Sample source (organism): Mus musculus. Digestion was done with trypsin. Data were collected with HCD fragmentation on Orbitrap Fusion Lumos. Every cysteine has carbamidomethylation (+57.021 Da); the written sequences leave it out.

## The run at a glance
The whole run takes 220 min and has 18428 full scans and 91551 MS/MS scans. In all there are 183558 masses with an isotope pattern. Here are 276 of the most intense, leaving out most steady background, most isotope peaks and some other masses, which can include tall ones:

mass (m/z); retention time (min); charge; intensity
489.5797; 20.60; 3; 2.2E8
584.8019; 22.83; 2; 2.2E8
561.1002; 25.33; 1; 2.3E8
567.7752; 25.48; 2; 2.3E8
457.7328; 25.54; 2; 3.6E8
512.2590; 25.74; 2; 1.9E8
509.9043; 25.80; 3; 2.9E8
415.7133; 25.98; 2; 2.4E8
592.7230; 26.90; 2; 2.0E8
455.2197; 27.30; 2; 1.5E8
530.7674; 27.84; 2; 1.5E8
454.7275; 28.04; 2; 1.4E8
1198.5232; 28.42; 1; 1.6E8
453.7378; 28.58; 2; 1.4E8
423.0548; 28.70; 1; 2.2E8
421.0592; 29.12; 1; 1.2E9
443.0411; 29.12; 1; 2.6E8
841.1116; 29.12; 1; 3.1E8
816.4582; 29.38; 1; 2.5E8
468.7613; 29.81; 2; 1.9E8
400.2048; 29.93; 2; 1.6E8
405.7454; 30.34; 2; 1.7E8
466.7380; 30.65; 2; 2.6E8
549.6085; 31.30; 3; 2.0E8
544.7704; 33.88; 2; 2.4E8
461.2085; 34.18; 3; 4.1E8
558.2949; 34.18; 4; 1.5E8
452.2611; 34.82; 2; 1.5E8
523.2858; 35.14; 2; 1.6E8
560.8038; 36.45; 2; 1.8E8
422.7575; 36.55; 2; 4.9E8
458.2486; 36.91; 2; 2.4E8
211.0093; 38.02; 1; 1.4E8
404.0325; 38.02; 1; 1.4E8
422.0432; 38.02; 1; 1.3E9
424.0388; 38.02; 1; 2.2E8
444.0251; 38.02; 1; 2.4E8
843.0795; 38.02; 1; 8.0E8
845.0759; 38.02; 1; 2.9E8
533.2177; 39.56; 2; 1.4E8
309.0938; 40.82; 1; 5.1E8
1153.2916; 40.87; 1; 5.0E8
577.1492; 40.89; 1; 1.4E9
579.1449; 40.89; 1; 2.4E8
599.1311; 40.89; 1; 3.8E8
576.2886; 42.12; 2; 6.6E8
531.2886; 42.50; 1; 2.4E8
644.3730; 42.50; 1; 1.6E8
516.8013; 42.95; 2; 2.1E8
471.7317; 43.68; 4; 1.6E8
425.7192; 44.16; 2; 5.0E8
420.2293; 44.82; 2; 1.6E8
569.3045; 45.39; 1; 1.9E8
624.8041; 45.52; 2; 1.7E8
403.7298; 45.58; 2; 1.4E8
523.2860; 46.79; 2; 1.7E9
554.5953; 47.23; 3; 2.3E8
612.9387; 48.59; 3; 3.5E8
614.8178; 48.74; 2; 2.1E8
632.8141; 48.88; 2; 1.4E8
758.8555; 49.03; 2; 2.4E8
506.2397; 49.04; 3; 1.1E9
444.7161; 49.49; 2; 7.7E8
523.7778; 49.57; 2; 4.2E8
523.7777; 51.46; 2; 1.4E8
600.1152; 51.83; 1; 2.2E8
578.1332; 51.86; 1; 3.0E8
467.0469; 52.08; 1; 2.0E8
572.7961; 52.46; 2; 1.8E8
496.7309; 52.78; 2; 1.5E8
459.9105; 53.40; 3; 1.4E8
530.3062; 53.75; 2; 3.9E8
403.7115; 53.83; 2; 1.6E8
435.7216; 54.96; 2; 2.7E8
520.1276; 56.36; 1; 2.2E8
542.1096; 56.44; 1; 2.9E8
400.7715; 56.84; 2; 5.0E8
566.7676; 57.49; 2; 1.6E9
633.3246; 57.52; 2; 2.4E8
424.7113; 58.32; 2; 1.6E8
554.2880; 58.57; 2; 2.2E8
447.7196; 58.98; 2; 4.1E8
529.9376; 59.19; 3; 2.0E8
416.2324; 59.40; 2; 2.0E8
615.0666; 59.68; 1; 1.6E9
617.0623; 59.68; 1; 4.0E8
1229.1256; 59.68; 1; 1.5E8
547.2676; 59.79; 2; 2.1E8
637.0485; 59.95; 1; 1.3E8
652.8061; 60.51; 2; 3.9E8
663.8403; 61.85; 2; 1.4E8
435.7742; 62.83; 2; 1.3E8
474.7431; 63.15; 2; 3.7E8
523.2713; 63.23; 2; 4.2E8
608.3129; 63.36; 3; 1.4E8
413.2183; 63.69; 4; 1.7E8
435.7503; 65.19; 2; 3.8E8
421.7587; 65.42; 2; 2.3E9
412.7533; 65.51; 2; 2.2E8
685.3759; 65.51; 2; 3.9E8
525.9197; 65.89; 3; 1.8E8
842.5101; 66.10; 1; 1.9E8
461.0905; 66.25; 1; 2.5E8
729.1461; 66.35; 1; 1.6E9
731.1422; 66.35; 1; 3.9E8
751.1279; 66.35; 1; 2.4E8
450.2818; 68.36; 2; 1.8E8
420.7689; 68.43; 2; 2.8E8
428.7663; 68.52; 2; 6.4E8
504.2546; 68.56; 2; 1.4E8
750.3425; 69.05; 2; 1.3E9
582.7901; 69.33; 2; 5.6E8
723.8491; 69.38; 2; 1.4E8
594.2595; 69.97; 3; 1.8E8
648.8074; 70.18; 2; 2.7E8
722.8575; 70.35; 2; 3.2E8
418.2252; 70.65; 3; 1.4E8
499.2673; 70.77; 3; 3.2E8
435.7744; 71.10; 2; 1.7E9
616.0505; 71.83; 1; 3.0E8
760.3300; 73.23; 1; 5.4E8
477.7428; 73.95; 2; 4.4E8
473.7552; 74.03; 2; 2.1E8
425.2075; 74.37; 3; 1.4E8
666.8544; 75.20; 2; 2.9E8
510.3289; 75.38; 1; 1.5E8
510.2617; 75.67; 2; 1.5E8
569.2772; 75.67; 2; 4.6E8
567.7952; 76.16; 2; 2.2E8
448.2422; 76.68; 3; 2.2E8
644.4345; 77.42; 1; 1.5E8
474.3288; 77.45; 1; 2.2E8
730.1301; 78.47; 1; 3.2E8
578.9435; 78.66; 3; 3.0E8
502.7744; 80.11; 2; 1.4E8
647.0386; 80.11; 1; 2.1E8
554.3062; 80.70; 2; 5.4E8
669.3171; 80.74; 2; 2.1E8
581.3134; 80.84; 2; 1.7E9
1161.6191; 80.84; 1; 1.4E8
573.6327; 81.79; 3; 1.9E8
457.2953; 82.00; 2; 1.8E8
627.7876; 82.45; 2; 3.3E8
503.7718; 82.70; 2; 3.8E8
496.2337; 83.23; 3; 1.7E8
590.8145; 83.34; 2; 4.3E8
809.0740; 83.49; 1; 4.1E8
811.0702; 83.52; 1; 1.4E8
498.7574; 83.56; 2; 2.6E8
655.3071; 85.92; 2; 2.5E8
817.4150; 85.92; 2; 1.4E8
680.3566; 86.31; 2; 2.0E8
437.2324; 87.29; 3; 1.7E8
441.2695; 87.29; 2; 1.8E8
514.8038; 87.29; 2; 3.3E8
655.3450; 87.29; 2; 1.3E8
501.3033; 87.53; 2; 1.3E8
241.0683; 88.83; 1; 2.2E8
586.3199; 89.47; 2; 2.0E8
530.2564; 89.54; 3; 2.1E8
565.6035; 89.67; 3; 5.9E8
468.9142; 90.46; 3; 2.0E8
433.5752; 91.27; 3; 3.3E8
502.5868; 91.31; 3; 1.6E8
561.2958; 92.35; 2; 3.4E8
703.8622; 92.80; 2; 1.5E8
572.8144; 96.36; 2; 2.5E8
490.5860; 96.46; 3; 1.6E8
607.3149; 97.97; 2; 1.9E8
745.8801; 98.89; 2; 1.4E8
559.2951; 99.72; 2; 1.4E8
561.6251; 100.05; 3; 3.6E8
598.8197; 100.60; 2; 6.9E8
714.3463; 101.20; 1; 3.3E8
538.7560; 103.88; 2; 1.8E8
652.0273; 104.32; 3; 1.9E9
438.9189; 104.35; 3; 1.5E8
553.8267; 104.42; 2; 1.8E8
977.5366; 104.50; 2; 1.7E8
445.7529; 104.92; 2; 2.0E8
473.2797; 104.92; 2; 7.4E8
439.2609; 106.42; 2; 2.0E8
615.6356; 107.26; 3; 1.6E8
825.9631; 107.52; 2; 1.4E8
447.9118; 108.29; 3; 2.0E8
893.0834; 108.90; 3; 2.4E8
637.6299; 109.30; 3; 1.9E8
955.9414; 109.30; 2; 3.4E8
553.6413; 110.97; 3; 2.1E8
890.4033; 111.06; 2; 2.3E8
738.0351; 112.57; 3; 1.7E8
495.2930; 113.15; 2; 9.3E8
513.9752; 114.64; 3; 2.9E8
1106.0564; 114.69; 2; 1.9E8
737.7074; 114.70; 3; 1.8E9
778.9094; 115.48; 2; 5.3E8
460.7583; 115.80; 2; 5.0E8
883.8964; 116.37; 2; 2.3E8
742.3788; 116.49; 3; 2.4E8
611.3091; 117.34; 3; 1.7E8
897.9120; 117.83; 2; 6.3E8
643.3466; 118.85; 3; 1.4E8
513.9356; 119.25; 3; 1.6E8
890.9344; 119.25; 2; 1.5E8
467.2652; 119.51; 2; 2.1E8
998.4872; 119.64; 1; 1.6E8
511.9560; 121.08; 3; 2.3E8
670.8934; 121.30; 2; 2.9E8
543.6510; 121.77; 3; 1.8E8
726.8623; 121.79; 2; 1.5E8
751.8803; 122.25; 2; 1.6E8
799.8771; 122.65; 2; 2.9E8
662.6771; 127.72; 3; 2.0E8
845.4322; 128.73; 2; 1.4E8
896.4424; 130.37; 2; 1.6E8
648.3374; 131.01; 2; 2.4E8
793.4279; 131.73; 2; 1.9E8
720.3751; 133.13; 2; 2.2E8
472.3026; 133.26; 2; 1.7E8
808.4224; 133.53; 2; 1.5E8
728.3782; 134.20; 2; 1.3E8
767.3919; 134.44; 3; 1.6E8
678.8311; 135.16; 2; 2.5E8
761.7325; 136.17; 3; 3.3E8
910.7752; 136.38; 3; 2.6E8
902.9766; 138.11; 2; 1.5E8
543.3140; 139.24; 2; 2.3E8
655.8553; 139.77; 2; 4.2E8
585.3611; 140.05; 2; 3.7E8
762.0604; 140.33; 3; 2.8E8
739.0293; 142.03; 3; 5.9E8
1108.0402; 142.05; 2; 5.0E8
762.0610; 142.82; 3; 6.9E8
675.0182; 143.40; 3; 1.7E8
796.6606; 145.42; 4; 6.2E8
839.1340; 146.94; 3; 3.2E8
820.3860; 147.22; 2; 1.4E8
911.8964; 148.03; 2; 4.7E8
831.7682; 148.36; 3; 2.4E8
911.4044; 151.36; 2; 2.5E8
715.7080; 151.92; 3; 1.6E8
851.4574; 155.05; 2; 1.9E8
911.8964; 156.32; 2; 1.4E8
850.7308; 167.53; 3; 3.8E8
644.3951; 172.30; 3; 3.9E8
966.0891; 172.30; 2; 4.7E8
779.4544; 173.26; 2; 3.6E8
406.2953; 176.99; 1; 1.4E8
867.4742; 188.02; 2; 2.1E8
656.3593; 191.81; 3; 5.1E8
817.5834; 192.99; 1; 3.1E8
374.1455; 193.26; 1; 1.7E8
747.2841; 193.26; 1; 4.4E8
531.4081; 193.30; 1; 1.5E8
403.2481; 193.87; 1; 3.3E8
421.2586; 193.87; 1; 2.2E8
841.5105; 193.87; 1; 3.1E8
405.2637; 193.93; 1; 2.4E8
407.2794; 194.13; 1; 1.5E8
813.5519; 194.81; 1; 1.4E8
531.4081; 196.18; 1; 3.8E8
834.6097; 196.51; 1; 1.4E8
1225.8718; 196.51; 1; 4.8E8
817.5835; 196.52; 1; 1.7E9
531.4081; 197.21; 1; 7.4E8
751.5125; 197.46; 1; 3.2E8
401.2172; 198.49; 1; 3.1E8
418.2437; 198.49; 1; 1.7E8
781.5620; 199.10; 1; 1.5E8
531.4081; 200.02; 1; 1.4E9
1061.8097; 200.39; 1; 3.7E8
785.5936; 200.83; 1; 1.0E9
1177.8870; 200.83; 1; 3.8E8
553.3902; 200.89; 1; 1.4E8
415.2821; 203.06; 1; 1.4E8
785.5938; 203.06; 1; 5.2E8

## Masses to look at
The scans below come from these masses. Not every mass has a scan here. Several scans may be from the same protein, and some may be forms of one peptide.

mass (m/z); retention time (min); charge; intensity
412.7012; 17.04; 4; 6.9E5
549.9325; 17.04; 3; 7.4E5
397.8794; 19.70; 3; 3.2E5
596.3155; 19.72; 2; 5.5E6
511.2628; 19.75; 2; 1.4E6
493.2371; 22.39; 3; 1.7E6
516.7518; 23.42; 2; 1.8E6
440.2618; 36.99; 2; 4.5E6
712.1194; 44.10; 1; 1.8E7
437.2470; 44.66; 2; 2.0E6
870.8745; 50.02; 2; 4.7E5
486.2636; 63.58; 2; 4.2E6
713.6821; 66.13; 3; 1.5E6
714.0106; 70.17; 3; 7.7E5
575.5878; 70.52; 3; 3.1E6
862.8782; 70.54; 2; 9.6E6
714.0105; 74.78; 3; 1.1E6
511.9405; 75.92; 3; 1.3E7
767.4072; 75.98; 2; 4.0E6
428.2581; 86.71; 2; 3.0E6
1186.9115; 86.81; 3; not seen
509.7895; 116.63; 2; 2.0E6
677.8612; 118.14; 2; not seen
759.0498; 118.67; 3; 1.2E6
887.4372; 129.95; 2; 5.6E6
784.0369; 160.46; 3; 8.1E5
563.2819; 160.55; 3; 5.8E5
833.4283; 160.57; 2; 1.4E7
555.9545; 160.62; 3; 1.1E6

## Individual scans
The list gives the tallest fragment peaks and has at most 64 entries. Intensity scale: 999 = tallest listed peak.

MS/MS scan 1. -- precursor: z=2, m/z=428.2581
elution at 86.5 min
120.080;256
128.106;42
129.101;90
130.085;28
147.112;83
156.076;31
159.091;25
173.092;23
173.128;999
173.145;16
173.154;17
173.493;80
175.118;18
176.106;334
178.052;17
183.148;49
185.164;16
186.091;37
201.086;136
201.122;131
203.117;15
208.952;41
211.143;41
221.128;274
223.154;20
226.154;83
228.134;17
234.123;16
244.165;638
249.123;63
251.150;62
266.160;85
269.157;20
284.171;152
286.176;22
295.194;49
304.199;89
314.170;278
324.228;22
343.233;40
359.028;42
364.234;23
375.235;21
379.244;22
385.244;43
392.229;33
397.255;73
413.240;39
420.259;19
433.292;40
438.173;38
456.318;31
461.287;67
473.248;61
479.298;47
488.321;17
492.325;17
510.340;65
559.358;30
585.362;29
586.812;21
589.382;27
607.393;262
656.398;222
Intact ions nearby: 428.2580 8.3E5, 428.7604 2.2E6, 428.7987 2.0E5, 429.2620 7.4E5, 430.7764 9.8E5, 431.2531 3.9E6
Proposed sequence: FTPLLHK
Conf.: 99%
Protein: Glucose-6-phosphate 1-dehydrogenase X (G6pdx, Q00612) (or a close relative)
What each peak is: 147.112 (y1), 284.171 (y2), 397.255 (y3), 510.340 (y4), 607.393 (y5), 304.199 (y5²⁺), 249.123 (b2), 129.101 (y1-H2O), 130.085 (y1-NH3), 266.160 (y2-H2O), 379.244 (y3-H2O), 492.325 (y4-H2O), 221.128 (a2), 324.228 (int(PLL)), 364.234 (int(LLH)), 461.287 (int(PLLH)), 120.080 (imm F)

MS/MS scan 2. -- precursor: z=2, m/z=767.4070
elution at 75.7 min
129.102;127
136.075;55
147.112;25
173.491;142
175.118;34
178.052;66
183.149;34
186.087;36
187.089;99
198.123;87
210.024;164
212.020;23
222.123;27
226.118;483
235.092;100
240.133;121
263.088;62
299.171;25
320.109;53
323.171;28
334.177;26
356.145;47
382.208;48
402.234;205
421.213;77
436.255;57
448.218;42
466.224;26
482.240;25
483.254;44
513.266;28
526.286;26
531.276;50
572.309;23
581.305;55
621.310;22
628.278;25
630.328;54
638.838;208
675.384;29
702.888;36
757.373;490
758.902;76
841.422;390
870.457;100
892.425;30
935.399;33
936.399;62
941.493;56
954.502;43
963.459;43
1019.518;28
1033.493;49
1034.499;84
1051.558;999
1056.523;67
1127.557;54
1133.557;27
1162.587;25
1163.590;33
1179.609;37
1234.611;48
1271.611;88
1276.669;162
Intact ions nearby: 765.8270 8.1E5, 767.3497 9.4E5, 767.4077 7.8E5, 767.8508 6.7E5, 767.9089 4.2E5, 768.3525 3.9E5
Proposed sequence: EKPQPIPYVYGSR
Conf.: 99%
Protein: Glucose-6-phosphate 1-dehydrogenase X (G6pdx, Q00612)
What each peak is: 175.118 (y1), 482.240 (y4), 581.305 (y5), 841.422 (y7), 421.213 (y7²⁺), 954.502 (y8), 1051.558 (y9), 526.286 (y9²⁺), 1179.609 (y10), 1276.669 (y11), 638.838 (y11²⁺), 702.888 (y12²⁺), 483.254 (b4), 1162.587 (y10-NH3), 630.328 (y11-NH3²⁺), 240.133 (b2-H2O), 466.224 (b4-NH3), 675.384 (b6-H2O), 758.902 (precursor-NH3²⁺), 198.123 (int(PQ-CO)), 226.118 (int(PQ)), 323.171 (int(PQP)), 436.255 (int(PQPI)), 136.075 (imm Y), 1163.590 (y10-NH3 isotope)

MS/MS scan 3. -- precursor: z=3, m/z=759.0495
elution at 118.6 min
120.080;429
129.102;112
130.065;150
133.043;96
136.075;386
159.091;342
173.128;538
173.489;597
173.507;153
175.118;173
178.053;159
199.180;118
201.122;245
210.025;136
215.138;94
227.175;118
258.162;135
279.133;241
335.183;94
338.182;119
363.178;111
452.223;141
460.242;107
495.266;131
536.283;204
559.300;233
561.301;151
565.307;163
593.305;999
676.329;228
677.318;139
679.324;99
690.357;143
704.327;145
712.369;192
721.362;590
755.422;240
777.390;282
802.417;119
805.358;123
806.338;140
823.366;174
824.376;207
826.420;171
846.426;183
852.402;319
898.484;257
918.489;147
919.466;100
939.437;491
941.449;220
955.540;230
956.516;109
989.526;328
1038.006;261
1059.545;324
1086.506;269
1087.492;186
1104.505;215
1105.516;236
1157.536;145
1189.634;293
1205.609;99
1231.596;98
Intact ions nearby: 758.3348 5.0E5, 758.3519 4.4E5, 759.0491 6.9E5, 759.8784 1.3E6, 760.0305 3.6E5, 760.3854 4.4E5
Proposed sequence: TVPGAHPVPVYAFSMQGPTYR
Conf.: 99%
Protein: Protein PML (Pml, Q60953)
What each peak is: 175.118 (y1), 338.182 (y2), 536.283 (y4), 593.305 (y5), 721.362 (y6), 852.402 (y7), 939.437 (y8), 1086.506 (y9), 1157.536 (y10), 1038.006 (y19²⁺), 201.122 (b2), 955.540 (b10), 1189.634 (b12), 712.369 (b14²⁺), 704.327 (y6-NH3), 173.128 (a2), 363.178 (int(PGAH)), 559.300 (int(PGAHPV)), 120.080 (imm F), 136.075 (imm Y)

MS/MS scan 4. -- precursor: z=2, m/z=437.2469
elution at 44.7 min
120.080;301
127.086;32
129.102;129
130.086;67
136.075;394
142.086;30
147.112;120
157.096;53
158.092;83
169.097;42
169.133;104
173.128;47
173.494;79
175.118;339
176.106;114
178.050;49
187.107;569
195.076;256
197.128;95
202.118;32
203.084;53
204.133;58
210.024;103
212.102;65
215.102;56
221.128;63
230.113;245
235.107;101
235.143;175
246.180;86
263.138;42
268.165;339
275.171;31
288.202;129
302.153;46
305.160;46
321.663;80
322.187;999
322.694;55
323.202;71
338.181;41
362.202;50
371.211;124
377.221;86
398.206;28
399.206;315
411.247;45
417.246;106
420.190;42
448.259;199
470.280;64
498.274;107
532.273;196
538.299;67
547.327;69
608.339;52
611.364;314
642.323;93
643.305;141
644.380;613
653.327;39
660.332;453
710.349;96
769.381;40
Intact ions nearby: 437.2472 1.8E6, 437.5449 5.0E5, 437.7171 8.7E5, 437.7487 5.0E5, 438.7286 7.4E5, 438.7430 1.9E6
Proposed sequence: TQPVAMVK
Conf.: 99%
Protein: Protein PML (Pml, Q60953)
What each peak is: 147.112 (y1), 246.180 (y2), 377.221 (y3), 448.259 (y4), 547.327 (y5), 644.380 (y6), 322.694 (y6²⁺), 230.113 (b2), 129.102 (y1-H2O), 130.086 (y1-NH3), 212.102 (b2-H2O), 710.349 (b7-NH3), 202.118 (a2)

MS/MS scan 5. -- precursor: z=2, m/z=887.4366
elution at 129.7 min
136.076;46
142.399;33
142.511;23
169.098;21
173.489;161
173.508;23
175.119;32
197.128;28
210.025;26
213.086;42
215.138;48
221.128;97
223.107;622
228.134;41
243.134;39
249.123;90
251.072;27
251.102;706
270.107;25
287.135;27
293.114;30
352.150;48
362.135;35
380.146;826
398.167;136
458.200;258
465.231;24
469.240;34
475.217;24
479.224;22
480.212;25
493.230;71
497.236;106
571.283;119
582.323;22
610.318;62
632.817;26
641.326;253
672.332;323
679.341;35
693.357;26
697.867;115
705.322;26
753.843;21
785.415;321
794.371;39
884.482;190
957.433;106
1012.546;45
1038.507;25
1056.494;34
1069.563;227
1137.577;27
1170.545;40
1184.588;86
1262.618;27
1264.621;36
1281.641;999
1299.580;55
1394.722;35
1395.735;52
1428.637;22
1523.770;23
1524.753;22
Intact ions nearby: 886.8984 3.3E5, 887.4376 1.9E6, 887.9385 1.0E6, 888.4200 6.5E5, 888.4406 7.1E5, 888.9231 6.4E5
Proposed sequence: unassigned

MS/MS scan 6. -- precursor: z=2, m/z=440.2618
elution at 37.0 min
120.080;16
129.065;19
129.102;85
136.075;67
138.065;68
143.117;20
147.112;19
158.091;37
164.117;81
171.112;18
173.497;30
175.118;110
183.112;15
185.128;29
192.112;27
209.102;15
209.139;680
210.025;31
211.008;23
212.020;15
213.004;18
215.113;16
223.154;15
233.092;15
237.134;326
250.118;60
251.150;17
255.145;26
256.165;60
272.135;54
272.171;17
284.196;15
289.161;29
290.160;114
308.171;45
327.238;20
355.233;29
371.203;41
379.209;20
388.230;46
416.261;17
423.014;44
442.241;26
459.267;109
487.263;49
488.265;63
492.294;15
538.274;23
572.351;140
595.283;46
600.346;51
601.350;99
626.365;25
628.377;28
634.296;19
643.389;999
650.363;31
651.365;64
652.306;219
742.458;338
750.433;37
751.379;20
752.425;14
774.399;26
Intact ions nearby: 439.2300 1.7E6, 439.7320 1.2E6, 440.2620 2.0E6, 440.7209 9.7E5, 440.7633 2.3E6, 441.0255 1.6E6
Proposed sequence: HVALAVGGR
Conf.: 99%
Protein: NudC domain-containing protein 2 (Nudcd2, Q9CQ48)
What each peak is: 175.118 (y1), 289.161 (y3), 388.230 (y4), 459.267 (y5), 572.351 (y6), 643.389 (y7), 742.458 (y8), 237.134 (b2), 308.171 (b3), 492.294 (b5), 158.091 (y1-NH3), 215.113 (y2-NH3), 272.135 (y3-NH3), 371.203 (y4-NH3), 442.241 (y5-NH3), 626.365 (y7-NH3), 290.160 (b3-H2O), 209.139 (a2), 143.117 (int(VA-CO)), 171.112 (int(VA)), 185.128 (int(AL)), 256.165 (int(ALA)), 284.196 (int(VAL)), 355.233 (int(VALA))

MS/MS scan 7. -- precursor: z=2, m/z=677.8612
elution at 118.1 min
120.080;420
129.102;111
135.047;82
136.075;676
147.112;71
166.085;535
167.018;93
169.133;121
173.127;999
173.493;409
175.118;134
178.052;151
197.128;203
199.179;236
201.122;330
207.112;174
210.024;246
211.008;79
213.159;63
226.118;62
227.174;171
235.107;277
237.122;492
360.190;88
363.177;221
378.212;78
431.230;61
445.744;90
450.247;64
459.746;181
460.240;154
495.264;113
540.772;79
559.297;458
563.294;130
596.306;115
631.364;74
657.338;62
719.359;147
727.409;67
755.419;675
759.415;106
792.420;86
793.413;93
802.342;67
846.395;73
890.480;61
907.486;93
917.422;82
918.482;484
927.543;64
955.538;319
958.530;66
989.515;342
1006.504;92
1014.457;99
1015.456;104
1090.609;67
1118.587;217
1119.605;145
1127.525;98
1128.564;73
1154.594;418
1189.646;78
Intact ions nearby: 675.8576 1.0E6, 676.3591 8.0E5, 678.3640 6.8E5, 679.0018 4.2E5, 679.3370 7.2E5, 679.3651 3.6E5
Compared with scan 3, this peptide measures about 920.42 Da lighter. Recurring here: that scan's b2, b10 and b12. Moved by the same mass: scan 3's y9 to 166.085 (y1 here), y10 to 237.122 (y2 here).
Proposed sequence: TVPGAHPVPVYAF
Conf.: 99%
Protein: Protein PML (Pml, Q60953)
What each peak is: 166.085 (y1), 237.122 (y2), 596.306 (y5), 792.420 (y7), 1154.594 (y11), 201.122 (b2), 563.294 (b6), 759.415 (b8), 955.538 (b10), 1118.587 (b11), 1189.646 (b12), 173.127 (a2), 927.543 (a10), 226.118 (int(PGA)), 360.190 (int(PVY)), 363.177 (int(PGAH)), 431.230 (int(PVYA)), 559.297 (int(PGAHPV)), 120.080 (imm F), 136.075 (imm Y)

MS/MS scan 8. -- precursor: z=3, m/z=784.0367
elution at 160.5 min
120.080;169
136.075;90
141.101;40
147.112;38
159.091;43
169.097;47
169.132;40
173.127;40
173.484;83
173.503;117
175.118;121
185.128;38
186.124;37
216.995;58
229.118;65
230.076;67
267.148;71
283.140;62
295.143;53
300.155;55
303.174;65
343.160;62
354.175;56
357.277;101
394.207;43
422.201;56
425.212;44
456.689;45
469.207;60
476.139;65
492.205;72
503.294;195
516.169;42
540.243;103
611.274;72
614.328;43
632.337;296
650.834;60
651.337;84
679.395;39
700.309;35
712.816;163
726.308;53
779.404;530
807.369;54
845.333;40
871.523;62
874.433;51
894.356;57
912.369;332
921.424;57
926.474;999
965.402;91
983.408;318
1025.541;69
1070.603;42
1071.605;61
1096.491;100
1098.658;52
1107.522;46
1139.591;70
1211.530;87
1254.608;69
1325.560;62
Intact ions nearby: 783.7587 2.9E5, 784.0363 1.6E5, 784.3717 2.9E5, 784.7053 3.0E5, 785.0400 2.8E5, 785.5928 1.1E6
Proposed sequence: APGQADAN[Deamidated]GEALDNVFFESLQR
Conf.: 98%
Protein: Protein PML (Pml, Q60953)
What each peak is: 175.118 (y1), 303.174 (y2), 503.294 (y4), 632.337 (y5), 779.404 (y6), 926.474 (y7), 1025.541 (y8), 1139.591 (y9), 1254.608 (y10), 169.097 (b2), 354.175 (b4), 425.212 (b5), 540.243 (b6), 611.274 (b7), 726.308 (b8), 912.369 (b10), 983.408 (b11), 1096.491 (b12), 1211.530 (b13), 1325.560 (b14), 614.328 (y5-H2O), 894.356 (b10-H2O), 965.402 (b11-H2O), 141.101 (a2), 185.128 (int(AL)), 229.118 (int(LD)), 230.076 (int(DN)), 267.148 (int(FF-CO)), 283.140 (int(PGQ)), 295.143 (int(FF)), 300.155 (int(ALD)), 343.160 (int(LDN)), 469.207 (int(PGQAD)), 120.080 (imm F)

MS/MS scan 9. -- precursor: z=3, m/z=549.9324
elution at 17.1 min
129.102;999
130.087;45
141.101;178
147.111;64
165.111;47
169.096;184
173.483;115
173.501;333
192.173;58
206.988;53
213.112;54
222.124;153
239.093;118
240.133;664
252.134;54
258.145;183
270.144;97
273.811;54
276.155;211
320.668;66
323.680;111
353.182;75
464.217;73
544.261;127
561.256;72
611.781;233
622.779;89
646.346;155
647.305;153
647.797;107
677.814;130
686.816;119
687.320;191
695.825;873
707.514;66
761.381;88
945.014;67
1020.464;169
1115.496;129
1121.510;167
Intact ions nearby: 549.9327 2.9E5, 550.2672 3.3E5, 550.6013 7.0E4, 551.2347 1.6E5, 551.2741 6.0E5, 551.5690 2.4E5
Proposed sequence: EKPATTGSDDVRDEK
Conf.: 99%
Protein: Glucose-6-phosphate 1-dehydrogenase X (G6pdx, Q00612)
What each peak is: 147.111 (y1), 276.155 (y2), 646.346 (y5), 323.680 (y5²⁺), 761.381 (y6), 1020.464 (y9), 1121.510 (y10), 561.256 (y10²⁺), 611.781 (y11²⁺), 647.305 (y12²⁺), 695.825 (y13²⁺), 464.217 (y13³⁺), 258.145 (b2), 686.816 (b13²⁺), 129.102 (y1-H2O), 130.087 (y1-NH3), 687.320 (y13-NH3²⁺), 240.133 (b2-H2O), 169.096 (b3-H2O²⁺), 677.814 (b13-H2O²⁺), 544.261 (precursor-NH3³⁺), 252.134 (int(PAT-H2O)), 270.144 (int(PAT))

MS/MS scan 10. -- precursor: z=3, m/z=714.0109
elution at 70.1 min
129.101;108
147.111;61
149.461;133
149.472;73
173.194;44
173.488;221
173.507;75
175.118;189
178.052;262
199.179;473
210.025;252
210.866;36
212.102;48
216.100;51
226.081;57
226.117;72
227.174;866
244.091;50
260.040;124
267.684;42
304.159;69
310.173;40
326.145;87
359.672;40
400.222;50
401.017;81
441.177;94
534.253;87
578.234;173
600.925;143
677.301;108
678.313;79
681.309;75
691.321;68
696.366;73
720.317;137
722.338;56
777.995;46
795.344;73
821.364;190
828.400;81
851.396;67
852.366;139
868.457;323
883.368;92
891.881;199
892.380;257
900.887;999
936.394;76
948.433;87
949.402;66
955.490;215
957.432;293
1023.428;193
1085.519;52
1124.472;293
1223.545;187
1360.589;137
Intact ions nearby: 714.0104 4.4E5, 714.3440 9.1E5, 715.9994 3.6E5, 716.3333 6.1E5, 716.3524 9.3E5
Proposed sequence: ILLPNN[Deamidated]NHVTSDTGETEER
Conf.: 50%
Not ruled out: ILLPNNN[Deamidated]HVTSDTGETEER (confidence 40%); ILLPN[Deamidated]NNHVTSDTGETEER (confidence 10%)
Too few site-determining ions to place the modification firmly.
Protein: Protein PML (Pml, Q60953)
What each peak is (first sequence): 175.118 (y1), 304.159 (y2), 534.253 (y4), 720.317 (y6), 821.364 (y7), 936.394 (y8), 1023.428 (y9), 1124.472 (y10), 1223.545 (y11), 1360.589 (y12), 795.344 (y14²⁺), 852.366 (y15²⁺), 900.887 (y16²⁺), 600.925 (y16³⁺), 957.432 (y17²⁺), 227.174 (b2), 891.881 (y16-H2O²⁺), 892.380 (y16-NH3²⁺), 948.433 (y17-H2O²⁺), 199.179 (a2), 212.102 (int(PN)), 441.177 (int(PNN[Deamidated]N)), 578.234 (int(PNN[Deamidated]NH)), 677.301 (int(PNN[Deamidated]NHV))

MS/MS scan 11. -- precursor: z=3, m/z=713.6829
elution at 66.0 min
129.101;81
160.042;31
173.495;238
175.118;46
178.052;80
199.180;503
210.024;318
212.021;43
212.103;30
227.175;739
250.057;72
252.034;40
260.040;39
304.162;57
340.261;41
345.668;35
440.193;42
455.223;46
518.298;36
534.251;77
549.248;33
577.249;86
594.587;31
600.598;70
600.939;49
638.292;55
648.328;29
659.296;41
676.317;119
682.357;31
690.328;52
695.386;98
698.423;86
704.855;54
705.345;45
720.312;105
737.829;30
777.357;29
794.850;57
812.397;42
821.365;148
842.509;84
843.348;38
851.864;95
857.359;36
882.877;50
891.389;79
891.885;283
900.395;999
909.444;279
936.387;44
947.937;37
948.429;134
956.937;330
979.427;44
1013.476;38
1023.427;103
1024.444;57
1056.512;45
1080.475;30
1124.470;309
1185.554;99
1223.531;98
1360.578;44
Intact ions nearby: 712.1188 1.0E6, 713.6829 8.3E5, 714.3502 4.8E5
Proposed sequence: ILLPNNNHVTSDTGETEER
Conf.: 99%
Protein: Protein PML (Pml, Q60953)
What each peak is: 175.118 (y1), 304.162 (y2), 534.251 (y4), 720.312 (y6), 821.365 (y7), 936.387 (y8), 1023.427 (y9), 1124.470 (y10), 1223.531 (y11), 1360.578 (y12), 737.829 (y13²⁺), 794.850 (y14²⁺), 851.864 (y15²⁺), 900.395 (y16²⁺), 600.598 (y16³⁺), 956.937 (y17²⁺), 638.292 (y17³⁺), 1013.476 (y18²⁺), 227.175 (b2), 340.261 (b3), 843.348 (y15-NH3²⁺), 891.389 (y16-H2O²⁺), 891.885 (y16-NH3²⁺), 947.937 (y17-H2O²⁺), 948.429 (y17-NH3²⁺), 909.444 (b17-H2O²⁺), 199.180 (a2), 212.103 (int(PN)), 577.249 (int(PNNNH)), 676.317 (int(PNNNHV))

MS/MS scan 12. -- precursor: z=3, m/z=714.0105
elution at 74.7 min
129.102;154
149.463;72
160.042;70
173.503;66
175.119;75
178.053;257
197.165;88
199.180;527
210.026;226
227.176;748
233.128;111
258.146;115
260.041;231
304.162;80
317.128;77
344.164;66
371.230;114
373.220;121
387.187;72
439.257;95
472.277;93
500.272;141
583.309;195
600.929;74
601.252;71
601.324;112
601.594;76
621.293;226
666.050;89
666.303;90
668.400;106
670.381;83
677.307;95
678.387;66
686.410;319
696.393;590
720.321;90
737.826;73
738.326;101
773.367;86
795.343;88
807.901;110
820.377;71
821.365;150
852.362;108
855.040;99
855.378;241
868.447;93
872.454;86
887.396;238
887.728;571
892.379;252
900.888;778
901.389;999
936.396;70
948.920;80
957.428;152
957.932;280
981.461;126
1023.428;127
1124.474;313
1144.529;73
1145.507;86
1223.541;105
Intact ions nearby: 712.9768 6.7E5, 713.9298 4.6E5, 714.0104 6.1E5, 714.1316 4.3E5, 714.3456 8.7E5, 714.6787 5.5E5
Compared with scan 11, the neutral mass is about 0.98 Da heavier. Shared peaks include that scan's y2, y6, y7, y8, y9, y10, y11 and y13²⁺. Shifted by that mass, divided by the ion's charge: scan 11's y14²⁺ to 795.343, y15²⁺ to 852.362, y16²⁺ to 900.888, y16³⁺ to 600.929, y17²⁺ to 957.428.
Proposed sequence: ILLPNN[Deamidated]NHVTSDTGETEER
Conf.: 70%
Not ruled out: ILLPNNN[Deamidated]HVTSDTGETEER (confidence 20%); ILLPN[Deamidated]NNHVTSDTGETEER (confidence 5%)
Too few site-determining ions to place the modification firmly.
Protein: Protein PML (Pml, Q60953)
What each peak is (first sequence): 175.119 (y1), 304.162 (y2), 720.321 (y6), 821.365 (y7), 936.396 (y8), 1023.428 (y9), 1124.474 (y10), 1223.541 (y11), 737.826 (y13²⁺), 795.343 (y14²⁺), 852.362 (y15²⁺), 900.888 (y16²⁺), 600.929 (y16³⁺), 957.428 (y17²⁺), 227.176 (b2), 892.379 (y16-NH3²⁺), 948.920 (y17-NH3²⁺), 500.272 (b9-NH3²⁺), 199.180 (a2), 677.307 (int(PNN[Deamidated]NHV)), 738.326 (y13²⁺ isotope), 901.389 (y16²⁺ isotope), 957.932 (y17²⁺ isotope)

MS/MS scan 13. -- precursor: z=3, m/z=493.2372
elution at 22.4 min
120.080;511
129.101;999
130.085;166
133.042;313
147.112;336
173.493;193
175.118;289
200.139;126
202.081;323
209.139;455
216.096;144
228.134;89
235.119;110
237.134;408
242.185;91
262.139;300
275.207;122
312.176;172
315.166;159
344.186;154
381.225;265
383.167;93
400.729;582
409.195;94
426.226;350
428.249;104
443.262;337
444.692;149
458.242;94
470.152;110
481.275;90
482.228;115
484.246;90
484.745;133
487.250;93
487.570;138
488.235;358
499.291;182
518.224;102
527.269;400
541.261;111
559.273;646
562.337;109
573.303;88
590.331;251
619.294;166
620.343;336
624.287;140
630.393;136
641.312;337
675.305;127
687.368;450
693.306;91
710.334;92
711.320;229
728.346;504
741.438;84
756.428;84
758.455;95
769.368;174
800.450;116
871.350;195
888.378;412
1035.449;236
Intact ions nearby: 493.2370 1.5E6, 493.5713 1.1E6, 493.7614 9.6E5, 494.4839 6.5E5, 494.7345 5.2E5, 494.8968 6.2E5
Proposed sequence: KSNIFCSNTNHR
Conf.: 99%
Protein: Protein PML (Pml, Q60953)
What each peak is: 175.118 (y1), 312.176 (y2), 426.226 (y3), 527.269 (y4), 641.312 (y5), 728.346 (y6), 888.378 (y7), 444.692 (y7²⁺), 1035.449 (y8), 518.224 (y8²⁺), 675.305 (y11²⁺), 443.262 (b4), 590.331 (b5), 409.195 (y3-NH3), 624.287 (y5-NH3), 710.334 (y6-H2O), 711.320 (y6-NH3), 871.350 (y7-NH3), 573.303 (b5-NH3), 562.337 (a5), 487.570 (precursor-NH3³⁺), 315.166 (int(SNI)), 120.080 (imm F), 133.042 (imm C(cam))

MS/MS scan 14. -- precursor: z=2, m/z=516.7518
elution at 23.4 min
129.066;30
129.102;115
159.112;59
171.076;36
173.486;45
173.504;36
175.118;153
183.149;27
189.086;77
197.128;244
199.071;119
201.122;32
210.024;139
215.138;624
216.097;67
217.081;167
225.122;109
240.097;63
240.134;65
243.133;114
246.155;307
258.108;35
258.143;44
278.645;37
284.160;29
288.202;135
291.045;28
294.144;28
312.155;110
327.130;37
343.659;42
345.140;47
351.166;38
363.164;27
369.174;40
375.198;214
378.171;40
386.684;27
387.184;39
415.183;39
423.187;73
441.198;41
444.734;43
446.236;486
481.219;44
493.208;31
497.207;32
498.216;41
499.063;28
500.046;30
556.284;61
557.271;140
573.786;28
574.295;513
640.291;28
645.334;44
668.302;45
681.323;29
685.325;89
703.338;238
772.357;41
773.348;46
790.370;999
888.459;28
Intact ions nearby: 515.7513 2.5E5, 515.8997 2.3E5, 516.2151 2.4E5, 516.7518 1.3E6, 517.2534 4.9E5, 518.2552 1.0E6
Proposed sequence: ELSEQAEAR
Conf.: 99%
Protein: Syntaxin-11 (Stx11, Q9D3G5)
What each peak is: 175.118 (y1), 246.155 (y2), 375.198 (y3), 446.236 (y4), 574.295 (y5), 703.338 (y6), 790.370 (y7), 243.133 (b2), 556.284 (y5-H2O), 557.271 (y5-NH3), 278.645 (y5-H2O²⁺), 685.325 (y6-H2O), 343.659 (y6-NH3²⁺), 772.357 (y7-H2O), 773.348 (y7-NH3), 386.684 (y7-H2O²⁺), 225.122 (b2-H2O), 312.155 (b3-H2O), 441.198 (b4-H2O), 640.291 (b6-H2O), 215.138 (a2), 189.086 (int(SE-CO)), 199.071 (int(SE-H2O)), 201.122 (int(LS)), 217.081 (int(SE)), 240.097 (int(EQ-H2O)), 258.108 (int(EQ)), 327.130 (int(SEQ-H2O)), 345.140 (int(SEQ))

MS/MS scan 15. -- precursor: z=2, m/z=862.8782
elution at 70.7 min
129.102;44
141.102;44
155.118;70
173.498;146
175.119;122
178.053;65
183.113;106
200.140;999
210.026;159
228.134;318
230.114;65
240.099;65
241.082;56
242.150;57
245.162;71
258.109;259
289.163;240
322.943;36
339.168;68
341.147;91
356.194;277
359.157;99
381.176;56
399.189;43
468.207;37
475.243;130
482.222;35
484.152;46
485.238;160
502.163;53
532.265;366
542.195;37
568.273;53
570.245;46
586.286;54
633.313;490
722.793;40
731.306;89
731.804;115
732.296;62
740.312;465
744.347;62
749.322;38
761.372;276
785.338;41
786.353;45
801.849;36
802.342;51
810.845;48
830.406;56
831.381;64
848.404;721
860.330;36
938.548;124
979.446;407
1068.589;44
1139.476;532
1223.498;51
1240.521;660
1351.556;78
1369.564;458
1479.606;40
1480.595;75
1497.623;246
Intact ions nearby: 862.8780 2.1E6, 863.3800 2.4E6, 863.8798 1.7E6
Proposed sequence: NIQETCMSQTGWNR
Conf.: 99%
Protein: Glucose-6-phosphate 1-dehydrogenase X (G6pdx, Q00612)
What each peak is: 175.119 (y1), 289.163 (y2), 475.243 (y3), 532.265 (y4), 633.313 (y5), 761.372 (y6), 848.404 (y7), 979.446 (y8), 1139.476 (y9), 570.245 (y9²⁺), 1240.521 (y10), 1369.564 (y11), 1497.623 (y12), 749.322 (y12²⁺), 228.134 (b2), 356.194 (b3), 485.238 (b4), 586.286 (b5), 744.347 (y6-NH3), 831.381 (y7-NH3), 1223.498 (y10-NH3), 1351.556 (y11-H2O), 1479.606 (y12-H2O), 1480.595 (y12-NH3), 740.312 (y12-H2O²⁺), 339.168 (b3-NH3), 468.207 (b4-NH3), 568.273 (b5-H2O), 860.330 (b7-NH3), 200.140 (a2), 230.114 (int(QT)), 240.099 (int(QE-H2O)), 242.150 (int(IQ)), 258.109 (int(QE)), 341.147 (int(QET-H2O)), 359.157 (int(QET))

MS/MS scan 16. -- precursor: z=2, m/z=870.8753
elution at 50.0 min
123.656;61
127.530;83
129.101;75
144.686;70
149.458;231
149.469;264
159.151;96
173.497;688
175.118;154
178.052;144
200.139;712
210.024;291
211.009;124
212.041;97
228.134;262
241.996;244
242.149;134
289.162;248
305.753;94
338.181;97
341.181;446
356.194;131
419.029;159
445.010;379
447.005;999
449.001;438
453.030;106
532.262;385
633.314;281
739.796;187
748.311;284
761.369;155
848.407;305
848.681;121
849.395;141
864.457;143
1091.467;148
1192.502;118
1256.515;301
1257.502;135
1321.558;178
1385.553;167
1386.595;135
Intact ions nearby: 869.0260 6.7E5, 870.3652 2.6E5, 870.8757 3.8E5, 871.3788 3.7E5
Against scan 15, this peptide measures about 15.99 Da heavier. Shared peaks include that scan's b2, b3, y1, y2, y4, y5, y6 and y7. Moved by the same mass: that scan's y10 to 1256.515, y11 to 1385.553.
Proposed sequence: NIQETCM[Oxidation]SQTGWNR
Conf.: 99%
Protein: Glucose-6-phosphate 1-dehydrogenase X (G6pdx, Q00612)
What each peak is: 175.118 (y1), 289.162 (y2), 532.262 (y4), 633.314 (y5), 761.369 (y6), 848.407 (y7), 1256.515 (y10), 1385.553 (y11), 228.134 (b2), 356.194 (b3), 1091.467 (y9-CH4SO), 1321.558 (y11-CH4SO), 748.311 (y12-H2O²⁺), 338.181 (b3-H2O), 200.139 (a2)

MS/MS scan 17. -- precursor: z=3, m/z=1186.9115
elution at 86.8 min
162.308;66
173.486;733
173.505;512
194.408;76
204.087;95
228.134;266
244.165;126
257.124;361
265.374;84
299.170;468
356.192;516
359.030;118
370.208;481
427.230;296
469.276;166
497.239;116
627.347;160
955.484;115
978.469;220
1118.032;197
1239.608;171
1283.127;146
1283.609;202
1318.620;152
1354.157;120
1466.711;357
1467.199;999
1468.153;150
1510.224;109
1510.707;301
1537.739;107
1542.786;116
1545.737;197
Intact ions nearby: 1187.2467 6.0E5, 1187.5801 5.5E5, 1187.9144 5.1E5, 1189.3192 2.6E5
Proposed sequence: INAAVASPEAASNQPEAASTHPVTTSTPEDLEQPK
Conf.: 90%
Protein: Protein PML (Pml, Q60953)
What each peak is: 244.165 (y2), 955.484 (y8), 1118.032 (y21²⁺), 1466.711 (y28²⁺), 1510.224 (y29²⁺), 1545.737 (y30²⁺), 228.134 (b2), 299.170 (b3), 370.208 (b4), 469.276 (b5), 627.347 (b7), 356.192 (y6-H2O²⁺), 257.124 (int(NAA))

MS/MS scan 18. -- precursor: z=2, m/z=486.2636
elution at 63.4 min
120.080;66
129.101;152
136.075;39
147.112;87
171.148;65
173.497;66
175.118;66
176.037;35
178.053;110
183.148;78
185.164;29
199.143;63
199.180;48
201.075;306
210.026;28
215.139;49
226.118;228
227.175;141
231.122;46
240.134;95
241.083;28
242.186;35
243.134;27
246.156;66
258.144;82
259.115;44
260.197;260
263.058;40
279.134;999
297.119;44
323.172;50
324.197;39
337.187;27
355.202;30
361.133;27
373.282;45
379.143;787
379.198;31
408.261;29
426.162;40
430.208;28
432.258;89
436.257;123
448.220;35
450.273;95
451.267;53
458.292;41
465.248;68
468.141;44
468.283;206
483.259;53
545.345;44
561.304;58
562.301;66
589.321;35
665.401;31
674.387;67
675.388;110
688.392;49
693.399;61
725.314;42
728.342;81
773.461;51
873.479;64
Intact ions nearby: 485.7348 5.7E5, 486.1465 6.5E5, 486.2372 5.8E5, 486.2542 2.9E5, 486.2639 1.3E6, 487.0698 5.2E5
Proposed sequence: EKPQPIPY
Conf.: 90%
Protein: Glucose-6-phosphate 1-dehydrogenase X (G6pdx, Q00612)
What each peak is: 279.134 (y2), 258.144 (b2), 355.202 (b3), 483.259 (b4), 693.399 (b6), 240.134 (b2-H2O), 337.187 (b3-H2O), 465.248 (b4-H2O), 562.301 (b5-H2O), 675.388 (b6-H2O), 665.401 (a6), 323.172 (int(PQP)), 436.257 (int(PQPI)), 451.267 (int(KPQP)), 136.075 (imm Y)

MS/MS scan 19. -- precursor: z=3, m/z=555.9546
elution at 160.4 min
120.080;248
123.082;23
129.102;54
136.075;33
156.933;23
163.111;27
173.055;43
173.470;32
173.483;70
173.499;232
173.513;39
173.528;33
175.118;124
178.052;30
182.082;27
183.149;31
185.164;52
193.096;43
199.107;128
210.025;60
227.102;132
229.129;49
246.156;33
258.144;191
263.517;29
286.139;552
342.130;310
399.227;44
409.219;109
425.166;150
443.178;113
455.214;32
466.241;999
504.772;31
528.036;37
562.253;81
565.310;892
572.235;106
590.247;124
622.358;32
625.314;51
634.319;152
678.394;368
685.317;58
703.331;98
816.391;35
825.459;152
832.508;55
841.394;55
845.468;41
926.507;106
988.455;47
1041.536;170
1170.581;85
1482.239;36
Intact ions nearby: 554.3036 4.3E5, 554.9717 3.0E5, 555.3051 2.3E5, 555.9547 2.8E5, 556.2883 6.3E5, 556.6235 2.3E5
Proposed sequence: DGLLPEDTFIVGYAR
Conf.: 99%
Protein: Glucose-6-phosphate 1-dehydrogenase X (G6pdx, Q00612)
What each peak is: 175.118 (y1), 246.156 (y2), 409.219 (y3), 466.241 (y4), 565.310 (y5), 678.394 (y6), 825.459 (y7), 926.507 (y8), 1041.536 (y9), 1170.581 (y10), 634.319 (y11²⁺), 173.055 (b2), 286.139 (b3), 399.227 (b4), 625.314 (b6), 841.394 (b8), 988.455 (b9), 229.129 (y2-NH3), 258.144 (a3), 199.107 (int(PE-CO)), 227.102 (int(PE)), 342.130 (int(PED)), 443.178 (int(PEDT)), 455.214 (int(LPED)), 590.247 (int(PEDTF)), 703.331 (int(PEDTFI)), 120.080 (imm F), 136.075 (imm Y)

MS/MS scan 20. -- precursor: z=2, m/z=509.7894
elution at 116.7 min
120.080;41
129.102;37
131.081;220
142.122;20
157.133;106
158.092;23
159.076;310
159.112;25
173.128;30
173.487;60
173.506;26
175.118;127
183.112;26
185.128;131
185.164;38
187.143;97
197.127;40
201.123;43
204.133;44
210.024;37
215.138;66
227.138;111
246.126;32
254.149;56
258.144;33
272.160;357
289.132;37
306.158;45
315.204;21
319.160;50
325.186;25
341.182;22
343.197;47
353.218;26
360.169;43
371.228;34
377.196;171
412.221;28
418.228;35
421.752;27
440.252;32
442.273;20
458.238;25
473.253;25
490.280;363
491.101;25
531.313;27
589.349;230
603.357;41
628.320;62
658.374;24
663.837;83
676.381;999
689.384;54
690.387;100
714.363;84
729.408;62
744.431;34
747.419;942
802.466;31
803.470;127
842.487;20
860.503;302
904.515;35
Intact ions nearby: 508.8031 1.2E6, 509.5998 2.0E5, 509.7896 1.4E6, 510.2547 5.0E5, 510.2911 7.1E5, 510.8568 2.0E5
Proposed sequence: SALASVLAMR
Conf.: 99%
Protein: Protein PML (Pml, Q60953)
What each peak is: 175.118 (y1), 306.158 (y2), 377.196 (y3), 490.280 (y4), 589.349 (y5), 676.381 (y6), 747.419 (y7), 860.503 (y8), 159.076 (b2), 272.160 (b3), 343.197 (b4), 158.092 (y1-NH3), 289.132 (y2-NH3), 360.169 (y3-NH3), 473.253 (y4-NH3), 658.374 (y6-H2O), 729.408 (y7-H2O), 842.487 (y8-H2O), 421.752 (y8-H2O²⁺), 254.149 (b3-H2O), 325.186 (b4-H2O), 412.221 (b5-H2O), 131.081 (a2), 315.204 (a4), 157.133 (int(AL-CO)), 185.128 (int(AL)), 258.144 (int(ASV)), 371.228 (int(LASV))
Further peaks fit a co-eluting peptide: LTLSALVDGK (2+), giving 204.133 (y2), 215.138 (b2), 319.160 (y3), 418.228 (y4), 531.313 (y5), 689.384 (y7), 802.466 (y8)

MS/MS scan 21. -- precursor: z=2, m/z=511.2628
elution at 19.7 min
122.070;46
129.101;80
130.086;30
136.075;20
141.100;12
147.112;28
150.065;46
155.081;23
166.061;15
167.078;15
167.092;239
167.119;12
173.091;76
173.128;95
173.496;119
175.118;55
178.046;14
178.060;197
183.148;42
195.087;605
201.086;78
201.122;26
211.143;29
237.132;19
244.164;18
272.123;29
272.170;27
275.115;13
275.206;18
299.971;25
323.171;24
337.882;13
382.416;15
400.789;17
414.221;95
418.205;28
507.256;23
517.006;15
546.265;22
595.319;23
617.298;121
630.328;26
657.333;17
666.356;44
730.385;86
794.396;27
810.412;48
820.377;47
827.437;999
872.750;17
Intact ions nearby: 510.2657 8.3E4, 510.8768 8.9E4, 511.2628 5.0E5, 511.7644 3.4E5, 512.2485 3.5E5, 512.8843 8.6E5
Proposed sequence: GHPLAQNER
Conf.: 99%
Protein: Sorting nexin-3 (Snx3, O70492) (or a close relative)
What each peak is: 175.118 (y1), 418.205 (y3), 546.265 (y4), 617.298 (y5), 730.385 (y6), 827.437 (y7), 414.221 (y7²⁺), 195.087 (b2), 810.412 (y7-NH3), 167.092 (a2), 183.148 (int(PL-CO)), 211.143 (int(PL))

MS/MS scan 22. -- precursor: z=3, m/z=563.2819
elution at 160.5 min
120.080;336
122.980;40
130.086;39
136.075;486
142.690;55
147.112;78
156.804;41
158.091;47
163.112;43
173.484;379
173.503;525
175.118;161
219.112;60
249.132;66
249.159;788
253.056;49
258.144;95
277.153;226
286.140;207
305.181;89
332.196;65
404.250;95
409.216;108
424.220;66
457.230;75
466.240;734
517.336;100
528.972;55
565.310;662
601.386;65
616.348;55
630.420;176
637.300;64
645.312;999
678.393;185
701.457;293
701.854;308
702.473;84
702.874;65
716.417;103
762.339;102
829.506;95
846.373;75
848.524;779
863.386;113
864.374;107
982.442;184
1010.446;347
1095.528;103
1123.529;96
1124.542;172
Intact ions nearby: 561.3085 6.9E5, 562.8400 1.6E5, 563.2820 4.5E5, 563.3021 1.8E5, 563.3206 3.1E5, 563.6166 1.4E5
Against scan 19, the neutral mass is about 21.98 Da heavier. Shared peaks include that scan's b3, y1, y3, y4, y5 and y6. Moved by the same mass, divided by the ion's charge: scan 19's b9 to 1010.446, y11²⁺ to 645.312.
Proposed sequence: DGLLPEDTFIVGYAR and a sodium ion in place of a proton (+21.982 Da), position not fixed by the fragments
Conf.: 90%
Protein: Glucose-6-phosphate 1-dehydrogenase X (G6pdx, Q00612)
What each peak is: 175.118 (y1), 409.216 (y3), 466.240 (y4), 565.310 (y5), 678.393 (y6), 645.312 (y11²⁺), 701.854 (y12²⁺), 286.140 (b3), 1010.446 (b9), 1123.529 (b10), 158.091 (y1-NH3), 258.144 (a3), 1095.528 (a10), 120.080 (imm F), 136.075 (imm Y)

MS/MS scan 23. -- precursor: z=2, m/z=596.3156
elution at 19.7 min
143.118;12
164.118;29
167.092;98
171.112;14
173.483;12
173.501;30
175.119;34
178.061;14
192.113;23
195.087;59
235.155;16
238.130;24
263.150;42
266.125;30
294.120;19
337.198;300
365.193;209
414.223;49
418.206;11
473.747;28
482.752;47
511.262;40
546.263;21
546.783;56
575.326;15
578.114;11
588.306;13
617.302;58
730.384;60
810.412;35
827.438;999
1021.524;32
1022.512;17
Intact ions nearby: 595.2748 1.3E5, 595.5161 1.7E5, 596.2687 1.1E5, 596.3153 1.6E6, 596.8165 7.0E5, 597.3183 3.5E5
Compared with scan 21, this peptide measures about 170.11 Da heavier. The two peak together, so the shorter may have broken off the longer in the ion source. Recurring here: scan 21's y1, y3, y4, y5, y6, y7 and y7²⁺. Moved by the same mass: scan 21's b2 to 365.193 (b4 here).
Proposed sequence: VAGHPLAQNER
Conf.: 99%
Protein: Sorting nexin-3 (Snx3, O70492)
What each peak is: 175.119 (y1), 418.206 (y3), 546.263 (y4), 617.302 (y5), 730.384 (y6), 827.438 (y7), 414.223 (y7²⁺), 482.752 (y8²⁺), 1021.524 (y9), 511.262 (y9²⁺), 546.783 (y10²⁺), 171.112 (b2), 365.193 (b4), 575.326 (b6), 810.412 (y7-NH3), 473.747 (y8-H2O²⁺), 143.118 (a2), 337.198 (a4), 167.092 (int(GH-CO)), 195.087 (int(GH)), 266.125 (int(AGH))

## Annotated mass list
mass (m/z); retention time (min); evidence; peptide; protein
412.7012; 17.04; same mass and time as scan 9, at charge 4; EKPATTGSDDVRDEK; G6pdx
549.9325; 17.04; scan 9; EKPATTGSDDVRDEK; G6pdx
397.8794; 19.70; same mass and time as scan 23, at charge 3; VAGHPLAQNER; Snx3
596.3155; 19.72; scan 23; VAGHPLAQNER; Snx3
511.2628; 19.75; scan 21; GHPLAQNER; Snx3 (or a close relative)
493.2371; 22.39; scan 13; KSNIFCSNTNHR; Pml
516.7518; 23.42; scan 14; ELSEQAEAR; Stx11
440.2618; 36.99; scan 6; HVALAVGGR; Nudcd2
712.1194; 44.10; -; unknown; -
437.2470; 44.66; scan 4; TQPVAMVK; Pml
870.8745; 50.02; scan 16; NIQETCM[Oxidation]SQTGWNR; G6pdx
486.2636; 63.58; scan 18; EKPQPIPY; G6pdx
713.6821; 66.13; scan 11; ILLPNNNHVTSDTGETEER; Pml
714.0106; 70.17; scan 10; ILLPNN[Deamidated]NHVTSDTGETEER (site uncertain); Pml
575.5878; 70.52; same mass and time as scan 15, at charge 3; NIQETCMSQTGWNR; G6pdx
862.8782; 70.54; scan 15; NIQETCMSQTGWNR; G6pdx
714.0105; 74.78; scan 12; ILLPNN[Deamidated]NHVTSDTGETEER (site uncertain); Pml
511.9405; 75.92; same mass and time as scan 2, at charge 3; EKPQPIPYVYGSR; G6pdx
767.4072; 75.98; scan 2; EKPQPIPYVYGSR; G6pdx
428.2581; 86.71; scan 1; FTPLLHK; G6pdx (or a close relative)
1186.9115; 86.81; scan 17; INAAVASPEAASNQPEAASTHPVTTSTPEDLEQPK; Pml
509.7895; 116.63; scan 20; SALASVLAMR; Pml
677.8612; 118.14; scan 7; TVPGAHPVPVYAF; Pml
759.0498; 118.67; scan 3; TVPGAHPVPVYAFSMQGPTYR; Pml
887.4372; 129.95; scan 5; unknown; -
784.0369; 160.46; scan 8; APGQADAN[Deamidated]GEALDNVFFESLQR; Pml
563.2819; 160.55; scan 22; DGLLPEDTFIVGYAR and a sodium ion in place of a proton (+21.982 Da), position not fixed by the fragments; G6pdx
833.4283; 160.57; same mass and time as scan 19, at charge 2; DGLLPEDTFIVGYAR; G6pdx
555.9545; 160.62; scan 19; DGLLPEDTFIVGYAR; G6pdx

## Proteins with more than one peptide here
- Scans 1, 2, 9, 15, 16, 18, 19 and 22: 6 peptides of Glucose-6-phosphate 1-dehydrogenase X (G6pdx, Q00612). These scans cover residues 58-72, 153-166, 274-288, 465-471 and 475-487 of its 515 residues. 1 of the peptides could also come from a close relative.
- Scans 3, 4, 7, 8, 10, 11, 12, 13, 17 and 20: 8 peptides of Protein PML (Pml, Q60953). These scans cover residues 98-119, 188-199, 398-432, 447-475, 547-565 and 751-760 of its 885 residues.
- Scans 21 and 23: 2 peptides of Sorting nexin-3 (Snx3, O70492). These scans cover residues 129-139 of its 162 residues. 1 of the peptides could also come from a close relative.